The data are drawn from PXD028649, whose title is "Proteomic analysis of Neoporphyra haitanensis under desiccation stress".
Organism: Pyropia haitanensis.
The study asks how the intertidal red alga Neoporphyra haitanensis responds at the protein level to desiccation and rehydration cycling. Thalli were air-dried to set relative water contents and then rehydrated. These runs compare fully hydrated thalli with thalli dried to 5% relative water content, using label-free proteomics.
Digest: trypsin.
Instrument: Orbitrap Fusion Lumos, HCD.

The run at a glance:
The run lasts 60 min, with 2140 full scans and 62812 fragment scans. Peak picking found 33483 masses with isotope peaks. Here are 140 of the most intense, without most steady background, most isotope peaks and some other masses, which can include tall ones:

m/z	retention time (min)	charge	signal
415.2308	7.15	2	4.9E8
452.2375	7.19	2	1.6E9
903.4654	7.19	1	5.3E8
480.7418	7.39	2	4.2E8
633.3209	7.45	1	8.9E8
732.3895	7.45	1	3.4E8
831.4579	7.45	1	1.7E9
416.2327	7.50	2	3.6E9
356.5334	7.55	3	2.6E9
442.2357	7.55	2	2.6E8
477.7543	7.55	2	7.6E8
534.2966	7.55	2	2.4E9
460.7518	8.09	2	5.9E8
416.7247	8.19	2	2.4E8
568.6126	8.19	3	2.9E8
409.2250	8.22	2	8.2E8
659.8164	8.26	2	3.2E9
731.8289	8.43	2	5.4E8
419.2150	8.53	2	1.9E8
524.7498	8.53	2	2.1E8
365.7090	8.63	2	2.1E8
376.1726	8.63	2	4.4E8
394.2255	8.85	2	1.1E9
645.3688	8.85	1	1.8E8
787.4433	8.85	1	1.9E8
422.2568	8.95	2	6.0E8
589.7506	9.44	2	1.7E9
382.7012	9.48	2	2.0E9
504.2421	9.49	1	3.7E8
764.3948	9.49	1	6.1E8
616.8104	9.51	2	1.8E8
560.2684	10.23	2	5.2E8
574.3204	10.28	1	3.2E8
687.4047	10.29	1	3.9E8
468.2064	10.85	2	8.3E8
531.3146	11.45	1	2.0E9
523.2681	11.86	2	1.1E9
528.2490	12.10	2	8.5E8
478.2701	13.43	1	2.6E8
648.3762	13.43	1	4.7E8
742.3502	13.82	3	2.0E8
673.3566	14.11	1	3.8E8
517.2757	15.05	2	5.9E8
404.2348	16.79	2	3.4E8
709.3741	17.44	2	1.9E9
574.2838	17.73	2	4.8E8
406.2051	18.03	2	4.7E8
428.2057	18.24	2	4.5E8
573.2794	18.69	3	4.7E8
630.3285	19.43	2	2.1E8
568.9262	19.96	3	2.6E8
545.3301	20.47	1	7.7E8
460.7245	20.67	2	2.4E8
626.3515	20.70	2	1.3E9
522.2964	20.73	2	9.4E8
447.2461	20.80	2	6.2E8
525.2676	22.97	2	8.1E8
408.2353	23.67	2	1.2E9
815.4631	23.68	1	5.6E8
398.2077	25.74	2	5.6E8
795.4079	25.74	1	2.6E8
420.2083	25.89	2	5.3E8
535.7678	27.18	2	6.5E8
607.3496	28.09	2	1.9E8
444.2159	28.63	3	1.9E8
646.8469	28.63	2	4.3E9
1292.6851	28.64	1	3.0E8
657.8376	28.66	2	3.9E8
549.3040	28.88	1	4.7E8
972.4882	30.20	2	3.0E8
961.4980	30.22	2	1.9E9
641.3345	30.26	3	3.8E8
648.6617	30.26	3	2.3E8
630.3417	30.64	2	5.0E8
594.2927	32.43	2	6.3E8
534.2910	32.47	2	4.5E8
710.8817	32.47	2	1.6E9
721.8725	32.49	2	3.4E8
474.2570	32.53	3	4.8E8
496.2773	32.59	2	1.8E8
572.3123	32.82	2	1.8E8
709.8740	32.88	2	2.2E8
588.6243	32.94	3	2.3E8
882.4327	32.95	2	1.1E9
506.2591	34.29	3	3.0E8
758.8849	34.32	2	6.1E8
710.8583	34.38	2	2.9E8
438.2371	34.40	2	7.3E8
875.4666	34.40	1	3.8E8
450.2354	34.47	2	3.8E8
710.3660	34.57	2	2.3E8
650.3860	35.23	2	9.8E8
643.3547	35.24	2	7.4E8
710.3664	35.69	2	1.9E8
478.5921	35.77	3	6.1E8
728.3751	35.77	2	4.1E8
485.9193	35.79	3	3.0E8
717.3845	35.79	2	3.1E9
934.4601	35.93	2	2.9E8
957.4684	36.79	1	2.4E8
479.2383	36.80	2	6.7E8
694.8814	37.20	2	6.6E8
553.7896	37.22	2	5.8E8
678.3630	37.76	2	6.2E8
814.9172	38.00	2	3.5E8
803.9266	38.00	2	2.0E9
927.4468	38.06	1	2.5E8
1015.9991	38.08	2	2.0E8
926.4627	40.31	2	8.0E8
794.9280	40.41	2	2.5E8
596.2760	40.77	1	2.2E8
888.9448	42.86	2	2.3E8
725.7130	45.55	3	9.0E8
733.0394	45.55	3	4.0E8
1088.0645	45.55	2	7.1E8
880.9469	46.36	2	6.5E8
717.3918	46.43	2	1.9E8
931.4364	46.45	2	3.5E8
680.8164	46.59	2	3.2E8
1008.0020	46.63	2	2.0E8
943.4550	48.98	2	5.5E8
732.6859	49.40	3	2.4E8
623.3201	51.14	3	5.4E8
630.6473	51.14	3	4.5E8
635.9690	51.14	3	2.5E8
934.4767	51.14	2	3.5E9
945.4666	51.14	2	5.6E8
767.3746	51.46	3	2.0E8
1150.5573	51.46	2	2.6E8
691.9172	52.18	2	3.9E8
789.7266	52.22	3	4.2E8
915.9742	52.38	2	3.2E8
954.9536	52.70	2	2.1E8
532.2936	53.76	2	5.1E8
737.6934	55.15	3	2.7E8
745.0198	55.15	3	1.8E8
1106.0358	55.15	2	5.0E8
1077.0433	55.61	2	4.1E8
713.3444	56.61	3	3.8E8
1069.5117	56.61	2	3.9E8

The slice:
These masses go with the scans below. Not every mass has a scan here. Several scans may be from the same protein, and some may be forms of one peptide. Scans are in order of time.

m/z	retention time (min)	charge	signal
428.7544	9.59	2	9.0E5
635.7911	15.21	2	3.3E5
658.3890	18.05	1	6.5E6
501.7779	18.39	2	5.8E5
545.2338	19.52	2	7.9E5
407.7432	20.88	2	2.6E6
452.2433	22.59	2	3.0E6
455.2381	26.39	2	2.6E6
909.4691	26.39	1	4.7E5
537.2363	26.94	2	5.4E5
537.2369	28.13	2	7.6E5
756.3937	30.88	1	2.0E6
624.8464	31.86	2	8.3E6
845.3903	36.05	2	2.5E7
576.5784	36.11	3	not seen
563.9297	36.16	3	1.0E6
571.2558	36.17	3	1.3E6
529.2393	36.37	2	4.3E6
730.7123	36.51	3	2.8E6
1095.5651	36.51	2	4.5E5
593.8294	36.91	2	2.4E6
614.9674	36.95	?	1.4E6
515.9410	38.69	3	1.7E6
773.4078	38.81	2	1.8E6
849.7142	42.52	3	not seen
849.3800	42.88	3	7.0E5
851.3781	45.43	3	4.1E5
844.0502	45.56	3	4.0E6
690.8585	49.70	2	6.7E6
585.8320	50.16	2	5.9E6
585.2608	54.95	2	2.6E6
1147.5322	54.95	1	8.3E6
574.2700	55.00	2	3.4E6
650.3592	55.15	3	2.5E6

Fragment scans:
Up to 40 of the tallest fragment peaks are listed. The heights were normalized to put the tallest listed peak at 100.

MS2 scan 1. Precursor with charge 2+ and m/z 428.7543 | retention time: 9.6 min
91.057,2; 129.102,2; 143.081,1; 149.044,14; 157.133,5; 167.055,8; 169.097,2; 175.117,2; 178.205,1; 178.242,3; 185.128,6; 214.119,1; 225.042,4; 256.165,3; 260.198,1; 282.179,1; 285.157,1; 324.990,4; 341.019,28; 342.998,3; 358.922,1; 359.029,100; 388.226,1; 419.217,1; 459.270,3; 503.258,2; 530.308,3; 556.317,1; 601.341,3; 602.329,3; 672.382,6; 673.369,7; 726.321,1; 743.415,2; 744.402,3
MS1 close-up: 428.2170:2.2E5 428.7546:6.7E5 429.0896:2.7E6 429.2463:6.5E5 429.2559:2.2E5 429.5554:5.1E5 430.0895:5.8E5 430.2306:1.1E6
Proposed peptide: LAAAAAAAAR
Probability: 90%
Source protein: Uncharacterized protein (I4F81_012145, A0ACC3CIA0, Pyropia yezoensis)
Interpreted peaks: 157.133 a2 | 175.117 y1 | 185.128 b2 | 256.165 b3 | 388.226 y4 | 459.270 y5 | 530.308 y6 | 601.341 y7 | 672.382 y8 | 743.415 y9

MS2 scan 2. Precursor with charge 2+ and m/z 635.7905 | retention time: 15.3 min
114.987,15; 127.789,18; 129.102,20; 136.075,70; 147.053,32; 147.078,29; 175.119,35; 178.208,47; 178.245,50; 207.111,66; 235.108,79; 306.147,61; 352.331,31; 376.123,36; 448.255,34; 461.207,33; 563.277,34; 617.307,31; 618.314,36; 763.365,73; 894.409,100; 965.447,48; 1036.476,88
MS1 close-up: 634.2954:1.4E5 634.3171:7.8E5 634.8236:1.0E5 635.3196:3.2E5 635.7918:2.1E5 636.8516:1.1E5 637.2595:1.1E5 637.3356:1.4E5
Proposed peptide: YAAAMEADSVSR
Probability: 99%
Source protein: Uncharacterized protein (I4F81_004754, A0ACC3BWU8, Pyropia yezoensis)
Interpreted peaks: 136.075 immonium Y | 175.119 y1 | 207.111 a2 | 235.108 b2 | 306.147 b3 | 448.255 y4 | 563.277 y5 | 763.365 y7 | 894.409 y8 | 965.447 y9 | 1036.476 y10

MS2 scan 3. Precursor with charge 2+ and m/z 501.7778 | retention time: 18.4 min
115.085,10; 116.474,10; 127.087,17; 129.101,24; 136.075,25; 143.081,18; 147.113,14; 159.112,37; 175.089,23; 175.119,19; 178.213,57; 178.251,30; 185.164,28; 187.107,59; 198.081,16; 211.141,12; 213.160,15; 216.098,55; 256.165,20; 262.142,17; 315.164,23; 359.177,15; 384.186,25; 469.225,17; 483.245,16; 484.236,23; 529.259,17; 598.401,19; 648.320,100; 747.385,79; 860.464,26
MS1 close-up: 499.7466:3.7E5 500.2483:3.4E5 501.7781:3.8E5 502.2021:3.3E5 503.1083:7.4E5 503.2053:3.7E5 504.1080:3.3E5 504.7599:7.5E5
Proposed peptide: AAIVGTDIDK
Probability: 85%
Source protein: Uncharacterized protein (I4F81_008218, A0ACC3C6T5, Pyropia yezoensis)
Interpreted peaks: 115.085 a2 | 129.101 y1-H2O | 143.081 b2 | 147.113 y1 | 256.165 b3 | 262.142 y2 | 648.320 y6 | 747.385 y7 | 860.464 y8

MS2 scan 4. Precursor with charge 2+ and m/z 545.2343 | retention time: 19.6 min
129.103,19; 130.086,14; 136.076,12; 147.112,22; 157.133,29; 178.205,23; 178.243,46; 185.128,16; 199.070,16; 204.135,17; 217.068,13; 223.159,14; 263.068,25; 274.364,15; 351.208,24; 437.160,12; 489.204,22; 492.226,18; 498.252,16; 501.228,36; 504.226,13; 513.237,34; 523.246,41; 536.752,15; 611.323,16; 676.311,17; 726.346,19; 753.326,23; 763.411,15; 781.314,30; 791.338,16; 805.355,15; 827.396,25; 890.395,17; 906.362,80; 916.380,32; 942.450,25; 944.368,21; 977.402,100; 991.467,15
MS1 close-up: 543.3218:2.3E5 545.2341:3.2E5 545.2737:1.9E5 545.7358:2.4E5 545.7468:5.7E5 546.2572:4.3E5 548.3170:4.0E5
Proposed peptide: M(+15.99)DTDIM(+15.99)FGK
Probability: 99%
Source protein: Uncharacterized protein (I4F81_012578, A0ACC3CJH4, Pyropia yezoensis)
Interpreted peaks: 129.103 y1-H2O | 130.086 y1-NH3 | 147.112 y1 | 199.070 b2-CH4SO | 204.135 y2 | 263.068 b2 | 351.208 y3 | 513.237 precursor-CH4SO^2 | 611.323 y5 | 726.346 y6 | 827.396 y7

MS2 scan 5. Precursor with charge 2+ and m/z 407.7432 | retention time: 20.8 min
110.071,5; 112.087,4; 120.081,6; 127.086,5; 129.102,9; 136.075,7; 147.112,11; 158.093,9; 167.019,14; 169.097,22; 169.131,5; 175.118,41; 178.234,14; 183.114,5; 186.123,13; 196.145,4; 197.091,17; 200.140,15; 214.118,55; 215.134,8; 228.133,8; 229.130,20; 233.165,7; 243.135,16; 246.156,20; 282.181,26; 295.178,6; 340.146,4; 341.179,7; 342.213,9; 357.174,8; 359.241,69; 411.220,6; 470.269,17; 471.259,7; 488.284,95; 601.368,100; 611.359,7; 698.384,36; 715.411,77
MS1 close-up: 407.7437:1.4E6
Proposed peptide: VNIEIAR
Probability: 99%
Source protein: Uncharacterized protein (I4F81_010283, A0ACC3CD80, Pyropia yezoensis)
Interpreted peaks: 112.087 immonium R-NH3 | 158.093 y1-NH3 | 175.118 y1 | 186.123 a2 | 197.091 b2-NH3 | 200.140 int. NI-CO | 214.118 b2 | 228.133 int. NI | 229.130 y2-NH3 | 243.135 int. IE | 246.156 y2 | 342.213 y3-NH3 | 357.174 int. NIE | 359.241 y3 | 470.269 y4-H2O | 471.259 y4-NH3 | 488.284 y4 | 601.368 y5 | 698.384 y6-NH3 | 715.411 y6

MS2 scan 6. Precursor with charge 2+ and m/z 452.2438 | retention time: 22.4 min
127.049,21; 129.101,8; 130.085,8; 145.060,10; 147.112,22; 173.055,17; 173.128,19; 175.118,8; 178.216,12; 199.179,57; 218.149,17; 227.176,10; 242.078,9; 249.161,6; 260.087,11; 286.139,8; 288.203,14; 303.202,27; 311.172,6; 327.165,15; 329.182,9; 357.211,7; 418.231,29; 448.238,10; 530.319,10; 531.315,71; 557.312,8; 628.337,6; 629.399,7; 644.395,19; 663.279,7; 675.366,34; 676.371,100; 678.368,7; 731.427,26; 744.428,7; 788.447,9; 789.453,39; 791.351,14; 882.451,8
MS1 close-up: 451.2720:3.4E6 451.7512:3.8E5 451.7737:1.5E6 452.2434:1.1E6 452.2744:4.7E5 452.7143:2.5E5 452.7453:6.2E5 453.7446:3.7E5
Proposed peptide: GDSLIDGVK
Probability: 99%
Source protein: Uncharacterized protein (I4F81_012578, A0ACC3CJH4, Pyropia yezoensis)
Interpreted peaks: 129.101 y1-H2O | 130.085 y1-NH3 | 145.060 a2 | 147.112 y1 | 173.055 b2 | 242.078 b3-H2O | 260.087 b3 | 286.139 int. IDG | 303.202 y3 | 357.211 y7-H2O^2 | 418.231 y4 | 531.315 y5 | 644.395 y6 | 731.427 y7

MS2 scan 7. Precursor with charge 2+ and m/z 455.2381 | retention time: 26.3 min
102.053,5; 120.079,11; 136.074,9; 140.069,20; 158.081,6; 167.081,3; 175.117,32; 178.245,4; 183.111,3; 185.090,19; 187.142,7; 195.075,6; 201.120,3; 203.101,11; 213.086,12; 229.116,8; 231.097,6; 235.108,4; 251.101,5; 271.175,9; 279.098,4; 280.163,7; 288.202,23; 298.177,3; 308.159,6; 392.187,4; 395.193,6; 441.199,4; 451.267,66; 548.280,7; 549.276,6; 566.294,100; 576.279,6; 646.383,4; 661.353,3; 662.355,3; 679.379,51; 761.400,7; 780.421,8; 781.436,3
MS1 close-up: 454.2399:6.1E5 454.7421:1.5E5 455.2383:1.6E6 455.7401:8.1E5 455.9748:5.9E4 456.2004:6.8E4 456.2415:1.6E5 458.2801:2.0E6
Proposed peptide: ETLDYLR
Probability: 99%
Source protein: Uncharacterized protein (I4F81_012578, A0ACC3CJH4, Pyropia yezoensis)
Interpreted peaks: 102.053 a1 | 136.074 immonium Y | 175.117 y1 | 203.101 a2 | 213.086 b2-H2O | 229.116 int. LD | 231.097 b2 | 251.101 int. DY-CO | 271.175 y2-NH3 | 279.098 int. DY | 288.202 y2 | 441.199 b4-H2O | 451.267 y3 | 548.280 y4-H2O | 549.276 y4-NH3 | 566.294 y4 | 662.355 y5-NH3 | 679.379 y5 | 780.421 y6

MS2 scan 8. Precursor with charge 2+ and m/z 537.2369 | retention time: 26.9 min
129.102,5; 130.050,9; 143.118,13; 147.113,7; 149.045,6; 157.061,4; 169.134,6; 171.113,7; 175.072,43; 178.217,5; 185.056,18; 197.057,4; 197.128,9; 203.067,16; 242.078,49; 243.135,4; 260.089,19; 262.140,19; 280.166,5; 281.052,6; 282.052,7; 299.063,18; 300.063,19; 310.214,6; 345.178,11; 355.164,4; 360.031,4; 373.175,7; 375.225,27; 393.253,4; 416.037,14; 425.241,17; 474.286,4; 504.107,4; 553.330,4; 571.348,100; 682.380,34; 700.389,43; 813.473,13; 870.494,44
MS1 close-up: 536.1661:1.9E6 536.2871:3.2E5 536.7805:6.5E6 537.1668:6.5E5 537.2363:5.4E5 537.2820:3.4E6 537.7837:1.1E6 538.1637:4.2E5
Proposed peptide: MDTDIM(+15.99)FGK
Probability: 50%
Could also be: M(+15.99)DTDIMFGK, 10%
The site of the modification is ambiguous.
Source protein: Uncharacterized protein (I4F81_012578, A0ACC3CJH4, Pyropia yezoensis), if the peptide is right
Interpreted peaks for the first candidate: 129.102 y1-H2O | 147.113 y1 | 355.164 y6-NH3^2
Likely interfering peptide: DSGLEPVLDK (2+), giving 203.067 b2 | 260.089 b3 | 262.140 y2 | 375.225 y3 | 571.348 y5 | 700.389 y6 | 813.473 y7 | 870.494 y8

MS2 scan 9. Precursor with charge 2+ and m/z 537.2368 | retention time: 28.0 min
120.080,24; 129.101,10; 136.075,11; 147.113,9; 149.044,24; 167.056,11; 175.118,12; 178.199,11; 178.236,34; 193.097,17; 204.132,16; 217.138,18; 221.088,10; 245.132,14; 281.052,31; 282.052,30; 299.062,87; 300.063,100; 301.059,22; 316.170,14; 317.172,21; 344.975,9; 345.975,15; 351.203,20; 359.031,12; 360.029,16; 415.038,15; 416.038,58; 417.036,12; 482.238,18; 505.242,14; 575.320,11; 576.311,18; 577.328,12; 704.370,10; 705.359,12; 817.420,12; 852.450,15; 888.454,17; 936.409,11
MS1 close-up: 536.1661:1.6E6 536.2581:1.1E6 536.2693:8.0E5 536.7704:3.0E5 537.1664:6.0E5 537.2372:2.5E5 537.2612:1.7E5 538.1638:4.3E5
Against scan 4, the neutral mass is about 15.99 Da lighter. Shared peaks include that scan's y1, y2 and y3.
Proposed peptide: M(+15.99)DTDIMFGK
Probability: 75%
Could also be: MDTDIM(+15.99)FGK, 15%
The site of the modification is ambiguous.
Source protein: Uncharacterized protein (I4F81_012578, A0ACC3CJH4, Pyropia yezoensis)
Interpreted peaks for the first candidate: 120.080 immonium F | 129.101 y1-H2O | 147.113 y1 | 204.132 y2 | 351.203 y3 | 482.238 y4

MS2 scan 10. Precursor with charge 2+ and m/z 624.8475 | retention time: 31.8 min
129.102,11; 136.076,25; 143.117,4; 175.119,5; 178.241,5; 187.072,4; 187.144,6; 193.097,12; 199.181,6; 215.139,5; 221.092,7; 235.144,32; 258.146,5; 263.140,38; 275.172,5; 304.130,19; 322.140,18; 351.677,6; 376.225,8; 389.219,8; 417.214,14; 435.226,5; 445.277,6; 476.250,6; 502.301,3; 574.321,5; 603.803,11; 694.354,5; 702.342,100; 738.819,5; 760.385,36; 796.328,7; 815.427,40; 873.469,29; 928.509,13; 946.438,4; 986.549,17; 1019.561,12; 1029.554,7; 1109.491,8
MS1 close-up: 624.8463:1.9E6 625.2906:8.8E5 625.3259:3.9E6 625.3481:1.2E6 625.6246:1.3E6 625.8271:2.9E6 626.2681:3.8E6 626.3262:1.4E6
Proposed peptide: VYIIGEEGIQK
Probability: 99%
Source protein: Uncharacterized protein (I4F81_012578, A0ACC3CJH4, Pyropia yezoensis)
Interpreted peaks: 129.102 y1-H2O | 136.076 immonium Y | 235.144 a2 | 258.146 y2-NH3 | 263.140 b2 | 275.172 y2 | 376.225 b3 | 445.277 y4 | 574.321 y5 | 760.385 y7 | 873.469 y8 | 986.549 y9

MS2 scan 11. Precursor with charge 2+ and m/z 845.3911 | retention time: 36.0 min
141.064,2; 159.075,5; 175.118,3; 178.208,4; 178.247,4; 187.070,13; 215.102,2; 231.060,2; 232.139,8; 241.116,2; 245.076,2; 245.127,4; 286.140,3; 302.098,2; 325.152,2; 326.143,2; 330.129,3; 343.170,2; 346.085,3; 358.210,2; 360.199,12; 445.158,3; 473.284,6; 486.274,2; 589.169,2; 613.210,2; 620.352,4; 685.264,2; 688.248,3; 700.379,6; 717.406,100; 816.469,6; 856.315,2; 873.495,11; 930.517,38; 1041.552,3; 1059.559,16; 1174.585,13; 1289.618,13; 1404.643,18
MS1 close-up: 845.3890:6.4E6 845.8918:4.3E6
Proposed peptide: GEVDDDEGGVPFLQGR
Probability: 99%
Source protein: Uncharacterized protein (I4F81_010283, A0ACC3CD80, Pyropia yezoensis)
Interpreted peaks: 159.075 a2 | 175.118 y1 | 187.070 b2 | 215.102 int. VD | 231.060 int. DD | 232.139 y2 | 245.076 int. DE | 245.127 int. PF | 286.140 b3 | 302.098 int. DEG | 330.129 int. VDD | 343.170 y3-NH3 | 346.085 int. DDD | 358.210 int. PFL | 360.199 y3 | 445.158 int. VDDD | 473.284 y4 | 486.274 int. PFLQ | 613.210 b6-H2O | 620.352 y5 | 700.379 y6-NH3 | 717.406 y6 | 816.469 y7 | 873.495 y8 | 930.517 y9 | 1041.552 y10-H2O | 1059.559 y10 | 1174.585 y11 | 1289.618 y12 | 1404.643 y13

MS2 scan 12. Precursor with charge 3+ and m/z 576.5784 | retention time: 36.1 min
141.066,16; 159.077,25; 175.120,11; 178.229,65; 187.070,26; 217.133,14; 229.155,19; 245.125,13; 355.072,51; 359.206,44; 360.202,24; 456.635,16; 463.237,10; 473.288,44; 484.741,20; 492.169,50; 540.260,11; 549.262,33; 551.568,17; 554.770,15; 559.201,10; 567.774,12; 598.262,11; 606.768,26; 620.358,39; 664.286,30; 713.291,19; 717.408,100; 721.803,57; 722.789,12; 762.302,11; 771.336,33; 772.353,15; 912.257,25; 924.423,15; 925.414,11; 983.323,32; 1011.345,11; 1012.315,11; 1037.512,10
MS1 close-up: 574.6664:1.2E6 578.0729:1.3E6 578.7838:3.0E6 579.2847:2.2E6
Relative to scan 11, the neutral mass is about 37.95 Da heavier. Recurring here: that scan's b2, y1, y3, y4, y5 and y6.
Proposed peptide: GEVDDDEGGVPFLQGR, carrying a calcium ion in place of two protons (+37.947 Da) at an undetermined site
Probability: 90%
Source protein: Uncharacterized protein (I4F81_010283, A0ACC3CD80, Pyropia yezoensis)
Interpreted peaks: 159.077 a2 | 175.120 y1 | 187.070 b2 | 359.206 y6^2 | 360.202 y3 | 473.288 y4 | 540.260 y10-H2O^2 | 549.262 y10^2 | 598.262 y11-NH3^2 | 606.768 y11^2 | 620.358 y5 | 664.286 y12^2 | 713.291 y13-NH3^2 | 717.408 y6 | 721.803 y13^2 | 771.336 y14^2 | 912.257 b9 | 1011.345 b10

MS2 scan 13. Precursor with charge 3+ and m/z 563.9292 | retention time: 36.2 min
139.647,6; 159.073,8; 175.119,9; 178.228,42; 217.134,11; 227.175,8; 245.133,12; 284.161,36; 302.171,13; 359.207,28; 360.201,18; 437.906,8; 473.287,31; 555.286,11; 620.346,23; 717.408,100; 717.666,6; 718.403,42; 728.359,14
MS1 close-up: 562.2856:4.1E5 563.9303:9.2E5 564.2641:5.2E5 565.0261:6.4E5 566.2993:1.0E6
The same neutral mass as scan 11, at another charge and at about the same time. The peaks in common include that scan's y1, y3, y4, y5 and y6.
Proposed peptide: GEVDDDEGGVPFLQGR
Probability: 90%
Source protein: Uncharacterized protein (I4F81_010283, A0ACC3CD80, Pyropia yezoensis)
Interpreted peaks: 175.119 y1 | 302.171 y5-NH3^2 | 359.207 y6^2 | 360.201 y3 | 473.287 y4 | 620.346 y5 | 717.408 y6

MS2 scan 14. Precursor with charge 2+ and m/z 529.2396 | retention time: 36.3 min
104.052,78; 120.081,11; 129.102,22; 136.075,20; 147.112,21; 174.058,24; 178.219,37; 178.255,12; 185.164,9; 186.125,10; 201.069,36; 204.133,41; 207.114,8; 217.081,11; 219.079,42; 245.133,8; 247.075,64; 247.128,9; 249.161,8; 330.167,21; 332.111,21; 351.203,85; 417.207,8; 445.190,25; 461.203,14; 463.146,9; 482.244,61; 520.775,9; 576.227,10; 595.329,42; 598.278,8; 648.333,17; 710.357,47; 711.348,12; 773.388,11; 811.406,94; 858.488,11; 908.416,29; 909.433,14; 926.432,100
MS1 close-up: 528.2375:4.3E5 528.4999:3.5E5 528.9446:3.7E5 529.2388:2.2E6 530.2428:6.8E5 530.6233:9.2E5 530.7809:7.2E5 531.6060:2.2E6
Compared with scan 4, this peptide measures about 31.99 Da lighter. Shared peaks include that scan's y1, y2 and y3.
Proposed peptide: MDTDIMFGK
Probability: 99%
Source protein: Uncharacterized protein (I4F81_012578, A0ACC3CJH4, Pyropia yezoensis)
Interpreted peaks: 104.052 immonium M | 120.081 immonium F | 129.102 y1-H2O | 147.112 y1 | 186.125 y2-H2O | 204.133 y2 | 217.081 int. DT | 219.079 a2 | 245.133 int. IM | 247.075 b2 | 330.167 int. TDI | 332.111 int. DTD | 351.203 y3 | 445.190 int. DTDI | 463.146 b4 | 482.244 y4 | 576.227 b5 | 595.329 y5 | 710.357 y6 | 811.406 y7 | 908.416 y8-H2O | 926.432 y8

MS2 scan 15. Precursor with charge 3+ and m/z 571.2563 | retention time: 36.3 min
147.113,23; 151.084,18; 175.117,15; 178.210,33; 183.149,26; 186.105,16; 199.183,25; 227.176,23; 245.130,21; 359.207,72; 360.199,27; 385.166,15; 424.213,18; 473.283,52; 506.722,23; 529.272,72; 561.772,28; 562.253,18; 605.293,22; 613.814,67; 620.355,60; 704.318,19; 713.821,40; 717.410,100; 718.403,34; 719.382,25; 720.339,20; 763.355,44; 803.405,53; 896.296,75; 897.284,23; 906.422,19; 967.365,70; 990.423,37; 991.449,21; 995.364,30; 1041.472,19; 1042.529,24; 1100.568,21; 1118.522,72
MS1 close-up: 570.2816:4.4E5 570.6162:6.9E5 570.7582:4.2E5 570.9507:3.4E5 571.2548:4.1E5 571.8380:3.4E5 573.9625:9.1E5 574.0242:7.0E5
Against scan 11, this peptide measures about 21.98 Da heavier. Shared peaks include that scan's y1, y3, y4, y5 and y6.
Proposed peptide: GEVDDDEGGVPFLQGR plus a sodium ion in place of a proton (+21.982 Da), site not determined
Probability: 90%
Source protein: Uncharacterized protein (I4F81_010283, A0ACC3CD80, Pyropia yezoensis)
Interpreted peaks: 175.117 y1 | 359.207 y6^2 | 360.199 y3 | 473.283 y4 | 620.355 y5 | 713.821 y13^2 | 717.410 y6 | 763.355 y14^2 | 896.296 b9 | 967.365 a10 | 995.364 b10 | 1042.529 y10-NH3

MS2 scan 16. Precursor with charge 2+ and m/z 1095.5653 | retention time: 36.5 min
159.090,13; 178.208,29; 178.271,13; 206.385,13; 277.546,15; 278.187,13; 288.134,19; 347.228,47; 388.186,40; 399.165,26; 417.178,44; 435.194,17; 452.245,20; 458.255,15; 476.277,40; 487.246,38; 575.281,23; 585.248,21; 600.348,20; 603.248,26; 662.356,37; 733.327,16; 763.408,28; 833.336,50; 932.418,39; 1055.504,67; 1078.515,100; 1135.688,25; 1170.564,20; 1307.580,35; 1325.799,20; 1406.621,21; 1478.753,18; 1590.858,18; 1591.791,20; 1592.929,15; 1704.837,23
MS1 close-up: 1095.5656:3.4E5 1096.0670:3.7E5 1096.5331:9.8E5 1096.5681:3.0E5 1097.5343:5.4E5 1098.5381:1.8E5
Proposed peptide: TSQAVIIAVHDPAYSGGATFGK
Probability: 90%
Source protein: Uncharacterized protein (I4F81_010283, A0ACC3CD80, Pyropia yezoensis)
Interpreted peaks: 388.186 b4 | 452.245 y4 | 487.246 b5 | 1055.504 y11 | 1307.580 y13

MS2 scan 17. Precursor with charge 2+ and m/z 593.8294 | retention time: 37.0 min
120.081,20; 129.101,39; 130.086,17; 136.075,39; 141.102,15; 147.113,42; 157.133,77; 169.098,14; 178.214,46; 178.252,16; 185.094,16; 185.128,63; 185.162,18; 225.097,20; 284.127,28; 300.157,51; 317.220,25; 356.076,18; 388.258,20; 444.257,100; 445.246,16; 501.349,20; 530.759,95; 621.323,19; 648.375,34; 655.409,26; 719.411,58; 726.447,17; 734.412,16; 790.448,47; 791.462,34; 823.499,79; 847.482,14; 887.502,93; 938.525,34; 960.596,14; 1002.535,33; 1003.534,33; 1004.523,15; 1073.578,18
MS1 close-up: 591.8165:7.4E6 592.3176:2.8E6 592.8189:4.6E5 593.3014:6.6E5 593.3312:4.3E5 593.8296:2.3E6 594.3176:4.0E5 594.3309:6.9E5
Proposed peptide: LADPAAM(+15.99)LAGIK
Probability: 99%
Source protein: Uncharacterized protein (I4F81_012578, A0ACC3CJH4, Pyropia yezoensis)
Interpreted peaks: 129.101 y1-H2O | 130.086 y1-NH3 | 141.102 int. PA-CO | 147.113 y1 | 157.133 a2 | 169.098 int. PA | 185.128 b2 | 284.127 int. ADP | 300.157 b3 | 317.220 y3 | 388.258 y4 | 444.257 y9^2 | 501.349 y5 | 648.375 y6 | 719.411 y7 | 790.448 y8 | 887.502 y9 | 1002.535 y10 | 1003.534 y10 iso1 | 1073.578 y11

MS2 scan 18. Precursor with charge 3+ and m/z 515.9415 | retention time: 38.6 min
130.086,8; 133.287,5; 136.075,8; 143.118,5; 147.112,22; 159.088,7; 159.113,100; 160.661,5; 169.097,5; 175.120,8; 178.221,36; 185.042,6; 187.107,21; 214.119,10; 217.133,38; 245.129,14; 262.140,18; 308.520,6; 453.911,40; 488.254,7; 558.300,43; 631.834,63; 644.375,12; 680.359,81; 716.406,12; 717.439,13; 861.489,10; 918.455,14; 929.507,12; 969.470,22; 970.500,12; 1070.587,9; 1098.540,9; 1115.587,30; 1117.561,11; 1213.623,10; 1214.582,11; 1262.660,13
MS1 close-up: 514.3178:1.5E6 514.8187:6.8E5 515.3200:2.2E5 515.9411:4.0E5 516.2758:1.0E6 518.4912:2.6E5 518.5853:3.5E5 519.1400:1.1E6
Proposed peptide: SVPFWERPATLDK
Probability: 99%
Source protein: Uncharacterized protein (I4F81_011274, A0ACC3CG85, Pyropia yezoensis)
Interpreted peaks: 130.086 y1-NH3 | 147.112 y1 | 159.113 a2 | 169.097 b2-H2O | 187.107 b2 | 217.133 int. PF-CO | 245.129 int. PF | 262.140 y2 | 558.300 y9^2 | 631.834 y10^2 | 680.359 y11^2 | 929.507 y8 | 1098.540 y9-NH3 | 1115.587 y9 | 1262.660 y10

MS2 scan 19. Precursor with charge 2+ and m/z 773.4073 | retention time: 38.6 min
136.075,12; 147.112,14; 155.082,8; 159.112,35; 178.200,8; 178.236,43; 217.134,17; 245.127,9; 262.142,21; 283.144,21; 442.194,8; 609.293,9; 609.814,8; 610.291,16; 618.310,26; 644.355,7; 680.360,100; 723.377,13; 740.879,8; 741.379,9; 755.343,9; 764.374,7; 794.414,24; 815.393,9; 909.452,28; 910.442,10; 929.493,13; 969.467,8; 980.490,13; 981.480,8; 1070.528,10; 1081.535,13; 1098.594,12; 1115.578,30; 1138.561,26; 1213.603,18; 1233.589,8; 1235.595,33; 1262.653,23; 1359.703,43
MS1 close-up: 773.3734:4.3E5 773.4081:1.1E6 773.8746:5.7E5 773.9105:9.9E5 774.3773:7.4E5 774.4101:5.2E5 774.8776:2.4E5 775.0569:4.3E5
The same neutral mass as scan 18, in a different charge state and at about the same time. Shared peaks include scan 18's y1, y2, y8, y9, y10 and y11^2.
Proposed peptide: SVPFWERPATLDK
Probability: 99%
Source protein: Uncharacterized protein (I4F81_011274, A0ACC3CG85, Pyropia yezoensis)
Interpreted peaks: 147.112 y1 | 159.112 a2 | 217.134 int. PF-CO | 245.127 int. PF | 262.142 y2 | 644.355 y6 | 680.360 y11^2 | 929.493 y8 | 981.480 b8-H2O | 1070.528 b9 | 1115.578 y9 | 1262.653 y10 | 1359.703 y11

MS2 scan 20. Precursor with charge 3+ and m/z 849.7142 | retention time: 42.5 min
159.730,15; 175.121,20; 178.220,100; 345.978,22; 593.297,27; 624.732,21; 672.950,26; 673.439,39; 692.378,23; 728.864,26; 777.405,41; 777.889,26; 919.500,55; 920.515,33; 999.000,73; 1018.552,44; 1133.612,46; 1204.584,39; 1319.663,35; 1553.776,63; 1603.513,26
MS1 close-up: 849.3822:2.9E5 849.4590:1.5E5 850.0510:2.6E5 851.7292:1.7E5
Proposed peptide: EADM(+15.99)SPGSAMPHDADVGAVVVGFDR via the M+1 peak
Probability: 85%
Source protein: Uncharacterized protein (I4F81_012578, A0ACC3CJH4, Pyropia yezoensis)
Interpreted peaks: 175.121 y1 | 593.297 y5 | 692.378 y6 | 728.864 y14^2 | 919.500 y9 | 999.000 y20^2 | 1018.552 y10 | 1133.612 y11 | 1319.663 y13 | 1553.776 y15

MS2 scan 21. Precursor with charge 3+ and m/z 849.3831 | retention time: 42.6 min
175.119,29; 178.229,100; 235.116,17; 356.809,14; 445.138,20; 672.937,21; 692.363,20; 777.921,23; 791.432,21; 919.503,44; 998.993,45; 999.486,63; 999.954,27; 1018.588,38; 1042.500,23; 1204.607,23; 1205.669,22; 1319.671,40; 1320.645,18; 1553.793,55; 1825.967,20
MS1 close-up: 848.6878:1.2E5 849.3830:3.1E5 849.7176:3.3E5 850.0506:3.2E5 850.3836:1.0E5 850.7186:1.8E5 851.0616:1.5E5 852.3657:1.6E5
Proposed peptide: EADM(+15.99)SPGSAMPHDADVGAVVVGFDR
Probability: 90%
Source protein: Uncharacterized protein (I4F81_012578, A0ACC3CJH4, Pyropia yezoensis)
Interpreted peaks: 175.119 y1 | 445.138 b4-H2O | 692.363 y6 | 791.432 y7 | 919.503 y9 | 998.993 y20^2 | 1018.588 y10 | 1042.500 y21^2 | 1319.671 y13 | 1553.793 y15

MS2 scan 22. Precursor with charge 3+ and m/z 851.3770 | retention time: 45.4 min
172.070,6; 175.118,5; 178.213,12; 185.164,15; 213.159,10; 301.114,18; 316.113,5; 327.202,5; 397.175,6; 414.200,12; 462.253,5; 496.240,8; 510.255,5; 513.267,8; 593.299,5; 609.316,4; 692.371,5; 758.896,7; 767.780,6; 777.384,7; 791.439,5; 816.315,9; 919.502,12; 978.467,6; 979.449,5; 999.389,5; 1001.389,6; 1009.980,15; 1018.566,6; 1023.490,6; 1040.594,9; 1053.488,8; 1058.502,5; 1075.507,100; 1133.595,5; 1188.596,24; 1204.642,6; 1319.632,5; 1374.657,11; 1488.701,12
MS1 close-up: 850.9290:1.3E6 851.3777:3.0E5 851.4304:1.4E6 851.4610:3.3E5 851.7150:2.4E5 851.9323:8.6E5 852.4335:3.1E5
Proposed peptide: EADMSPGSAMPHDADVGAVVVGFDR with a sodium ion in place of a proton (+21.982 Da); the site is not settled
Probability: 40%
Source protein: Uncharacterized protein (I4F81_012578, A0ACC3CJH4, Pyropia yezoensis), if the peptide is right
Interpreted peaks: 175.118 y1 | 316.113 b3 | 593.299 y5 | 692.371 y6 | 767.780 b15^2 | 791.439 y7 | 919.502 y9 | 1009.980 y20^2 | 1018.566 y10 | 1053.488 y21^2 | 1133.595 y11 | 1204.642 y12

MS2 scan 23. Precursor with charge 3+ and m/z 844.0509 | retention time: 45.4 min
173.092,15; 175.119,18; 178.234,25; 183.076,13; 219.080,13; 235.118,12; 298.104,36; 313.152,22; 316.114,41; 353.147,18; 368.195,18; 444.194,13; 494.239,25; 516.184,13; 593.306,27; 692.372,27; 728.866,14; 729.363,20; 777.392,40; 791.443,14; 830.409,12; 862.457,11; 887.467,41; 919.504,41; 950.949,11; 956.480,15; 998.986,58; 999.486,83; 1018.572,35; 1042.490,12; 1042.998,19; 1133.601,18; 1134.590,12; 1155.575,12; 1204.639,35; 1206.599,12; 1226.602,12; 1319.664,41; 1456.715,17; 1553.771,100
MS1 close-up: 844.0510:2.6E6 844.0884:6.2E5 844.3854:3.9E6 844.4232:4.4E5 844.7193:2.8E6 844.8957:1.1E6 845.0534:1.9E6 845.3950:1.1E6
Compared with scan 21, this peptide measures about 16.00 Da lighter. Shared peaks include that scan's y6, y7, y9, y10, y13, y15, y20^2 and y21^2.
Proposed peptide: EADMSPGSAMPHDADVGAVVVGFDR
Probability: 99%
Source protein: Uncharacterized protein (I4F81_012578, A0ACC3CJH4, Pyropia yezoensis)
Interpreted peaks: 173.092 a2 | 175.119 y1 | 183.076 b2-H2O | 219.080 int. MS | 235.118 int. PH | 298.104 b3-H2O | 313.152 int. PGSA | 316.114 b3 | 444.194 int. PGSAM | 494.239 y4 | 516.184 b5-H2O | 593.306 y5 | 692.372 y6 | 728.866 y14^2 | 729.363 y14^2 iso1 | 777.392 y15^2 | 791.443 y7 | 919.504 y9 | 998.986 y20^2 | 999.486 y20^2 iso1 | 1018.572 y10 | 1042.490 y21^2 | 1042.998 y21^2 iso1 | 1133.601 y11 | 1204.639 y12 | 1319.664 y13 | 1456.715 y14 | 1553.771 y15

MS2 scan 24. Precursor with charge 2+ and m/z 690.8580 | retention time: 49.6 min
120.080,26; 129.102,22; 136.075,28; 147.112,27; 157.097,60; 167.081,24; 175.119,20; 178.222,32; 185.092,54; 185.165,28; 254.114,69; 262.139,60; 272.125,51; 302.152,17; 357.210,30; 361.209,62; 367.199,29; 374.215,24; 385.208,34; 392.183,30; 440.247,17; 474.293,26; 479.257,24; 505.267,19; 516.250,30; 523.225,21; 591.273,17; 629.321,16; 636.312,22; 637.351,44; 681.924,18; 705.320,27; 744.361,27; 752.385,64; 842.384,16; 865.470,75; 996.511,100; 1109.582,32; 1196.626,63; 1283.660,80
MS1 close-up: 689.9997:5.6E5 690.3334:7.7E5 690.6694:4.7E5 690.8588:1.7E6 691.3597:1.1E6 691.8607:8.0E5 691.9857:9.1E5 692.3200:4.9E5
Proposed peptide: PSSLMIDYIVDK
Probability: 99%
Source protein: Uncharacterized protein (I4F81_012578, A0ACC3CJH4, Pyropia yezoensis)
Interpreted peaks: 129.102 y1-H2O | 136.075 immonium Y | 147.112 y1 | 157.097 a2 | 167.081 b2-H2O | 185.092 b2 | 254.114 b3-H2O | 262.139 y2 | 272.125 b3 | 361.209 y3 | 367.199 b4-H2O | 385.208 b4 | 392.183 int. IDY | 474.293 y4 | 505.267 int. IDYI | 516.250 b5 | 523.225 int. MIDY | 637.351 y5 | 744.361 b7 | 752.385 y6 | 865.470 y7 | 996.511 y8 | 1109.582 y9 | 1196.626 y10 | 1283.660 y11

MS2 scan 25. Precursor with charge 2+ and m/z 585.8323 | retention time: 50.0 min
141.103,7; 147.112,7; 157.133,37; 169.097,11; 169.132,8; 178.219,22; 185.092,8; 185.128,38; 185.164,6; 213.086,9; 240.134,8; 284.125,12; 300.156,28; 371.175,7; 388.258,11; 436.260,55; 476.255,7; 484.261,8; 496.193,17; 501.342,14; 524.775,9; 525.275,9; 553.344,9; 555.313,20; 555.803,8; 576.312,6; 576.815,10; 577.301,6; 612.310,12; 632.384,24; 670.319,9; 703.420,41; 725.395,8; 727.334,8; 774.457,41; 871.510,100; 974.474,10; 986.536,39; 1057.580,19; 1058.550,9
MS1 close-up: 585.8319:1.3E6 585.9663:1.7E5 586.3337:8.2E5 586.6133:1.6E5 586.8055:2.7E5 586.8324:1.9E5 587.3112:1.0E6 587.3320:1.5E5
Against scan 17, the neutral mass is about 15.99 Da lighter. Recurring here: that scan's b2, b3, y1, y4 and y5. Moved by the same mass, divided by the ion's charge: scan 17's y6 to 632.384, y7 to 703.420, y8 to 774.457, y9 to 871.510, y9^2 to 436.260.
Proposed peptide: LADPAAMLAGIK
Probability: 99%
Source protein: Uncharacterized protein (I4F81_012578, A0ACC3CJH4, Pyropia yezoensis)
Interpreted peaks: 141.103 int. PA-CO | 147.112 y1 | 157.133 a2 | 169.097 int. PA | 185.092 int. DP-CO | 185.128 b2 | 213.086 int. DP | 240.134 int. PAA | 284.125 int. ADP | 300.156 b3 | 371.175 int. PAAM | 388.258 y4 | 436.260 y9^2 | 484.261 int. PAAML | 501.342 y5 | 632.384 y6 | 670.319 b7 | 703.420 y7 | 774.457 y8 | 871.510 y9 | 986.536 y10 | 1057.580 y11

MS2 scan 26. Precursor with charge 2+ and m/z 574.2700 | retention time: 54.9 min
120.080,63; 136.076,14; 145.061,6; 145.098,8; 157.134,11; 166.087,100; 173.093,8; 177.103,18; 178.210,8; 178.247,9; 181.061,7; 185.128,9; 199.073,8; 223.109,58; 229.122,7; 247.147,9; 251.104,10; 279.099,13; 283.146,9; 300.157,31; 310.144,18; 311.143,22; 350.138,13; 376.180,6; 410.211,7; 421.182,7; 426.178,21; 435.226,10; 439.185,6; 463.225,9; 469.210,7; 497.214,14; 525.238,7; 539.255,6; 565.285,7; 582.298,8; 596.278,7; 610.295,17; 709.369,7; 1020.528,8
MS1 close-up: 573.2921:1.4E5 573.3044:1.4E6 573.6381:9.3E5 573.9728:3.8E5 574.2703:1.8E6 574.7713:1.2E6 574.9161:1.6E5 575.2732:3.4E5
Proposed peptide: IADYFVESGF
Probability: 99%
Source protein: Uncharacterized protein (I4F81_010283, A0ACC3CD80, Pyropia yezoensis)
Interpreted peaks: 120.080 immonium F | 136.076 immonium Y | 145.061 int. SG | 157.134 a2 | 166.087 y1 | 185.128 b2 | 223.109 y2 | 229.122 int. VE | 247.147 int. FV | 251.104 int. DY-CO | 279.099 int. DY | 283.146 int. YF-CO | 300.157 b3 | 310.144 y3 | 311.143 int. YF | 350.138 int. ADY | 410.211 int. YFV | 421.182 y4-H2O | 435.226 a4 | 439.185 y4 | 463.225 b4 | 525.238 int. DYFV | 539.255 int. YFVE | 582.298 a5 | 610.295 b5 | 709.369 b6

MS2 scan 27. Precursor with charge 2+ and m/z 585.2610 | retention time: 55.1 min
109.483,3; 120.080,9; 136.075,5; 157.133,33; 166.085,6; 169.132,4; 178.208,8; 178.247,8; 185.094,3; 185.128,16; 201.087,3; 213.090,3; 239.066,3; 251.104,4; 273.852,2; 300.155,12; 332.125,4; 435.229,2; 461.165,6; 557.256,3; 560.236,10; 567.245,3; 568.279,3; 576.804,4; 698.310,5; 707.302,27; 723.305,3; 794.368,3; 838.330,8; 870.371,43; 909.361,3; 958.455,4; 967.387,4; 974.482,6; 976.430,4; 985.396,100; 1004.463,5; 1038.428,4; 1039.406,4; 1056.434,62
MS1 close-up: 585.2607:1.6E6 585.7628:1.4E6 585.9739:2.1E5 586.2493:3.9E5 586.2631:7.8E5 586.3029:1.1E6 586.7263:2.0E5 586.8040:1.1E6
Against scan 26, the neutral mass is about 21.98 Da heavier. Shared peaks include that scan's b2, b3 and y1. Moved by the same mass: that scan's y4 to 461.165.
Proposed peptide: IADYFVESGF with a sodium ion in place of a proton (+21.982 Da) (unlocalised)
Probability: 90%
Source protein: Uncharacterized protein (I4F81_010283, A0ACC3CD80, Pyropia yezoensis)
Interpreted peaks: 120.080 immonium F | 136.075 immonium Y | 157.133 a2 | 166.085 y1 | 185.128 b2 | 239.066 int. E(+21.98)S | 300.155 b3 | 461.165 y4 | 560.236 y5 | 707.302 y6 | 870.371 y7 | 967.387 y8-H2O | 985.396 y8 | 1038.428 y9-H2O | 1056.434 y9

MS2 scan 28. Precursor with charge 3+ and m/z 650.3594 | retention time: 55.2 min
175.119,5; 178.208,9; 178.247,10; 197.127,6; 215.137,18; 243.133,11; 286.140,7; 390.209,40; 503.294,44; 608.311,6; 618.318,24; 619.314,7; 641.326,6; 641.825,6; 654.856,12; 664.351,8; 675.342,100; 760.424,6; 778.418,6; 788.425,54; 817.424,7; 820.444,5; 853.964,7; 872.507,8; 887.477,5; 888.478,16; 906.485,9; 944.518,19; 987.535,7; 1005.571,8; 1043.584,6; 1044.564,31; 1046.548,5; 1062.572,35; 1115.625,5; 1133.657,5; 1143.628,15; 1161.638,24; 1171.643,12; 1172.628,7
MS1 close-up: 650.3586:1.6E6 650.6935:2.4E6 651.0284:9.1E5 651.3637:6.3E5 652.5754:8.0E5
Proposed peptide: ELVLWHGAVGVLGDIGASR
Probability: 99%
Source protein: Uncharacterized protein (I4F81_006798, A0ACC3C2R1, Pyropia yezoensis)
Interpreted peaks: 175.119 y1 | 215.137 a2 | 243.133 b2 | 286.140 int. LGD | 390.209 y4 | 503.294 y5 | 618.318 y6 | 654.856 y14^2 | 675.342 y7 | 760.424 b6-H2O | 778.418 b6 | 788.425 y8 | 817.424 b7-H2O | 853.964 y17^2 | 888.478 b8-H2O | 906.485 b8 | 944.518 y10 | 987.535 b9-H2O | 1043.584 y11 | 1044.564 b10-H2O | 1062.572 b10 | 1143.628 b11-H2O | 1161.638 b11 | 1171.643 y13

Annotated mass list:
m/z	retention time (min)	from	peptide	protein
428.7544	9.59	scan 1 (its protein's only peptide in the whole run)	LAAAAAAAAR	Uncharacterized protein (A0ACC3CIA0) (rests on one peptide)
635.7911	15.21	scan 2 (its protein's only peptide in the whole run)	YAAAMEADSVSR	Uncharacterized protein (A0ACC3BWU8) (rests on one peptide)
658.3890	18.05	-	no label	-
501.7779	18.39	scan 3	AAIVGTDIDK	Uncharacterized protein (A0ACC3C6T5)
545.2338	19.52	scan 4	M(+15.99)DTDIM(+15.99)FGK	Uncharacterized protein (A0ACC3CJH4)
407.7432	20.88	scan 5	VNIEIAR	Uncharacterized protein (A0ACC3CD80)
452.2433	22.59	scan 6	GDSLIDGVK	Uncharacterized protein (A0ACC3CJH4)
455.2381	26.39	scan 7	ETLDYLR	Uncharacterized protein (A0ACC3CJH4)
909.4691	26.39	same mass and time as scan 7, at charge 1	ETLDYLR	Uncharacterized protein (A0ACC3CJH4)
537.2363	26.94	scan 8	MDTDIM(+15.99)FGK (only a guess)	Uncharacterized protein (A0ACC3CJH4), if the peptide is right
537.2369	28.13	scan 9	M(+15.99)DTDIMFGK (site uncertain)	Uncharacterized protein (A0ACC3CJH4)
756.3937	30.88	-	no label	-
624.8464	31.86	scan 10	VYIIGEEGIQK	Uncharacterized protein (A0ACC3CJH4)
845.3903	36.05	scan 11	GEVDDDEGGVPFLQGR	Uncharacterized protein (A0ACC3CD80)
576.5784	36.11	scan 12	GEVDDDEGGVPFLQGR with a calcium ion in place of two protons (+37.947 Da); the site is not settled	Uncharacterized protein (A0ACC3CD80)
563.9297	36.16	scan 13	GEVDDDEGGVPFLQGR	Uncharacterized protein (A0ACC3CD80)
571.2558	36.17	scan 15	GEVDDDEGGVPFLQGR with a sodium ion in place of a proton (+21.982 Da); the site is not settled	Uncharacterized protein (A0ACC3CD80)
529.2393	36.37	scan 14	MDTDIMFGK	Uncharacterized protein (A0ACC3CJH4)
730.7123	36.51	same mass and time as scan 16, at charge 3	TSQAVIIAVHDPAYSGGATFGK	Uncharacterized protein (A0ACC3CD80)
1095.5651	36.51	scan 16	TSQAVIIAVHDPAYSGGATFGK	Uncharacterized protein (A0ACC3CD80)
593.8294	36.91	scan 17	LADPAAM(+15.99)LAGIK	Uncharacterized protein (A0ACC3CJH4)
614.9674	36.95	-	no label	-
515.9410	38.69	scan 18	SVPFWERPATLDK	Uncharacterized protein (A0ACC3CG85)
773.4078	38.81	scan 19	SVPFWERPATLDK	Uncharacterized protein (A0ACC3CG85)
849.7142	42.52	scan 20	EADM(+15.99)SPGSAMPHDADVGAVVVGFDR via the M+1 peak	Uncharacterized protein (A0ACC3CJH4)
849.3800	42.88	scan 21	EADM(+15.99)SPGSAMPHDADVGAVVVGFDR	Uncharacterized protein (A0ACC3CJH4)
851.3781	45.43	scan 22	EADMSPGSAMPHDADVGAVVVGFDR with a sodium ion in place of a proton (+21.982 Da); the site is not settled (only a guess)	Uncharacterized protein (A0ACC3CJH4), if the peptide is right
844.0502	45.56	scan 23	EADMSPGSAMPHDADVGAVVVGFDR	Uncharacterized protein (A0ACC3CJH4)
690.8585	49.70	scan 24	PSSLMIDYIVDK	Uncharacterized protein (A0ACC3CJH4)
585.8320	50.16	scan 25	LADPAAMLAGIK	Uncharacterized protein (A0ACC3CJH4)
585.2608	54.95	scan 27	IADYFVESGF, carrying a sodium ion in place of a proton (+21.982 Da) at an undetermined site	Uncharacterized protein (A0ACC3CD80)
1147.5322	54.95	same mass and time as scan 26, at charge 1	IADYFVESGF	Uncharacterized protein (A0ACC3CD80)
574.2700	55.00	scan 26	IADYFVESGF	Uncharacterized protein (A0ACC3CD80)
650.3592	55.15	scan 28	ELVLWHGAVGVLGDIGASR	Uncharacterized protein (A0ACC3C2R1)

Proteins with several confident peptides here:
- Scans 4, 6, 7, 9, 10, 14, 17, 20, 21, 23, 24 and 25: 7 peptides of Uncharacterized protein (I4F81_012578, A0ACC3CJH4, Pyropia yezoensis). These scans cover residues 221-232, 245-260, 320-330, 349-373, 436-447 and 462-470 of its 510 residues. Scans 8 and 22 may belong here too.
- Scans 5, 11, 12, 13, 15, 16, 26 and 27: 4 peptides of Uncharacterized protein (I4F81_010283, A0ACC3CD80, Pyropia yezoensis). These scans cover residues 74-89 and 105-143 of its 143 residues.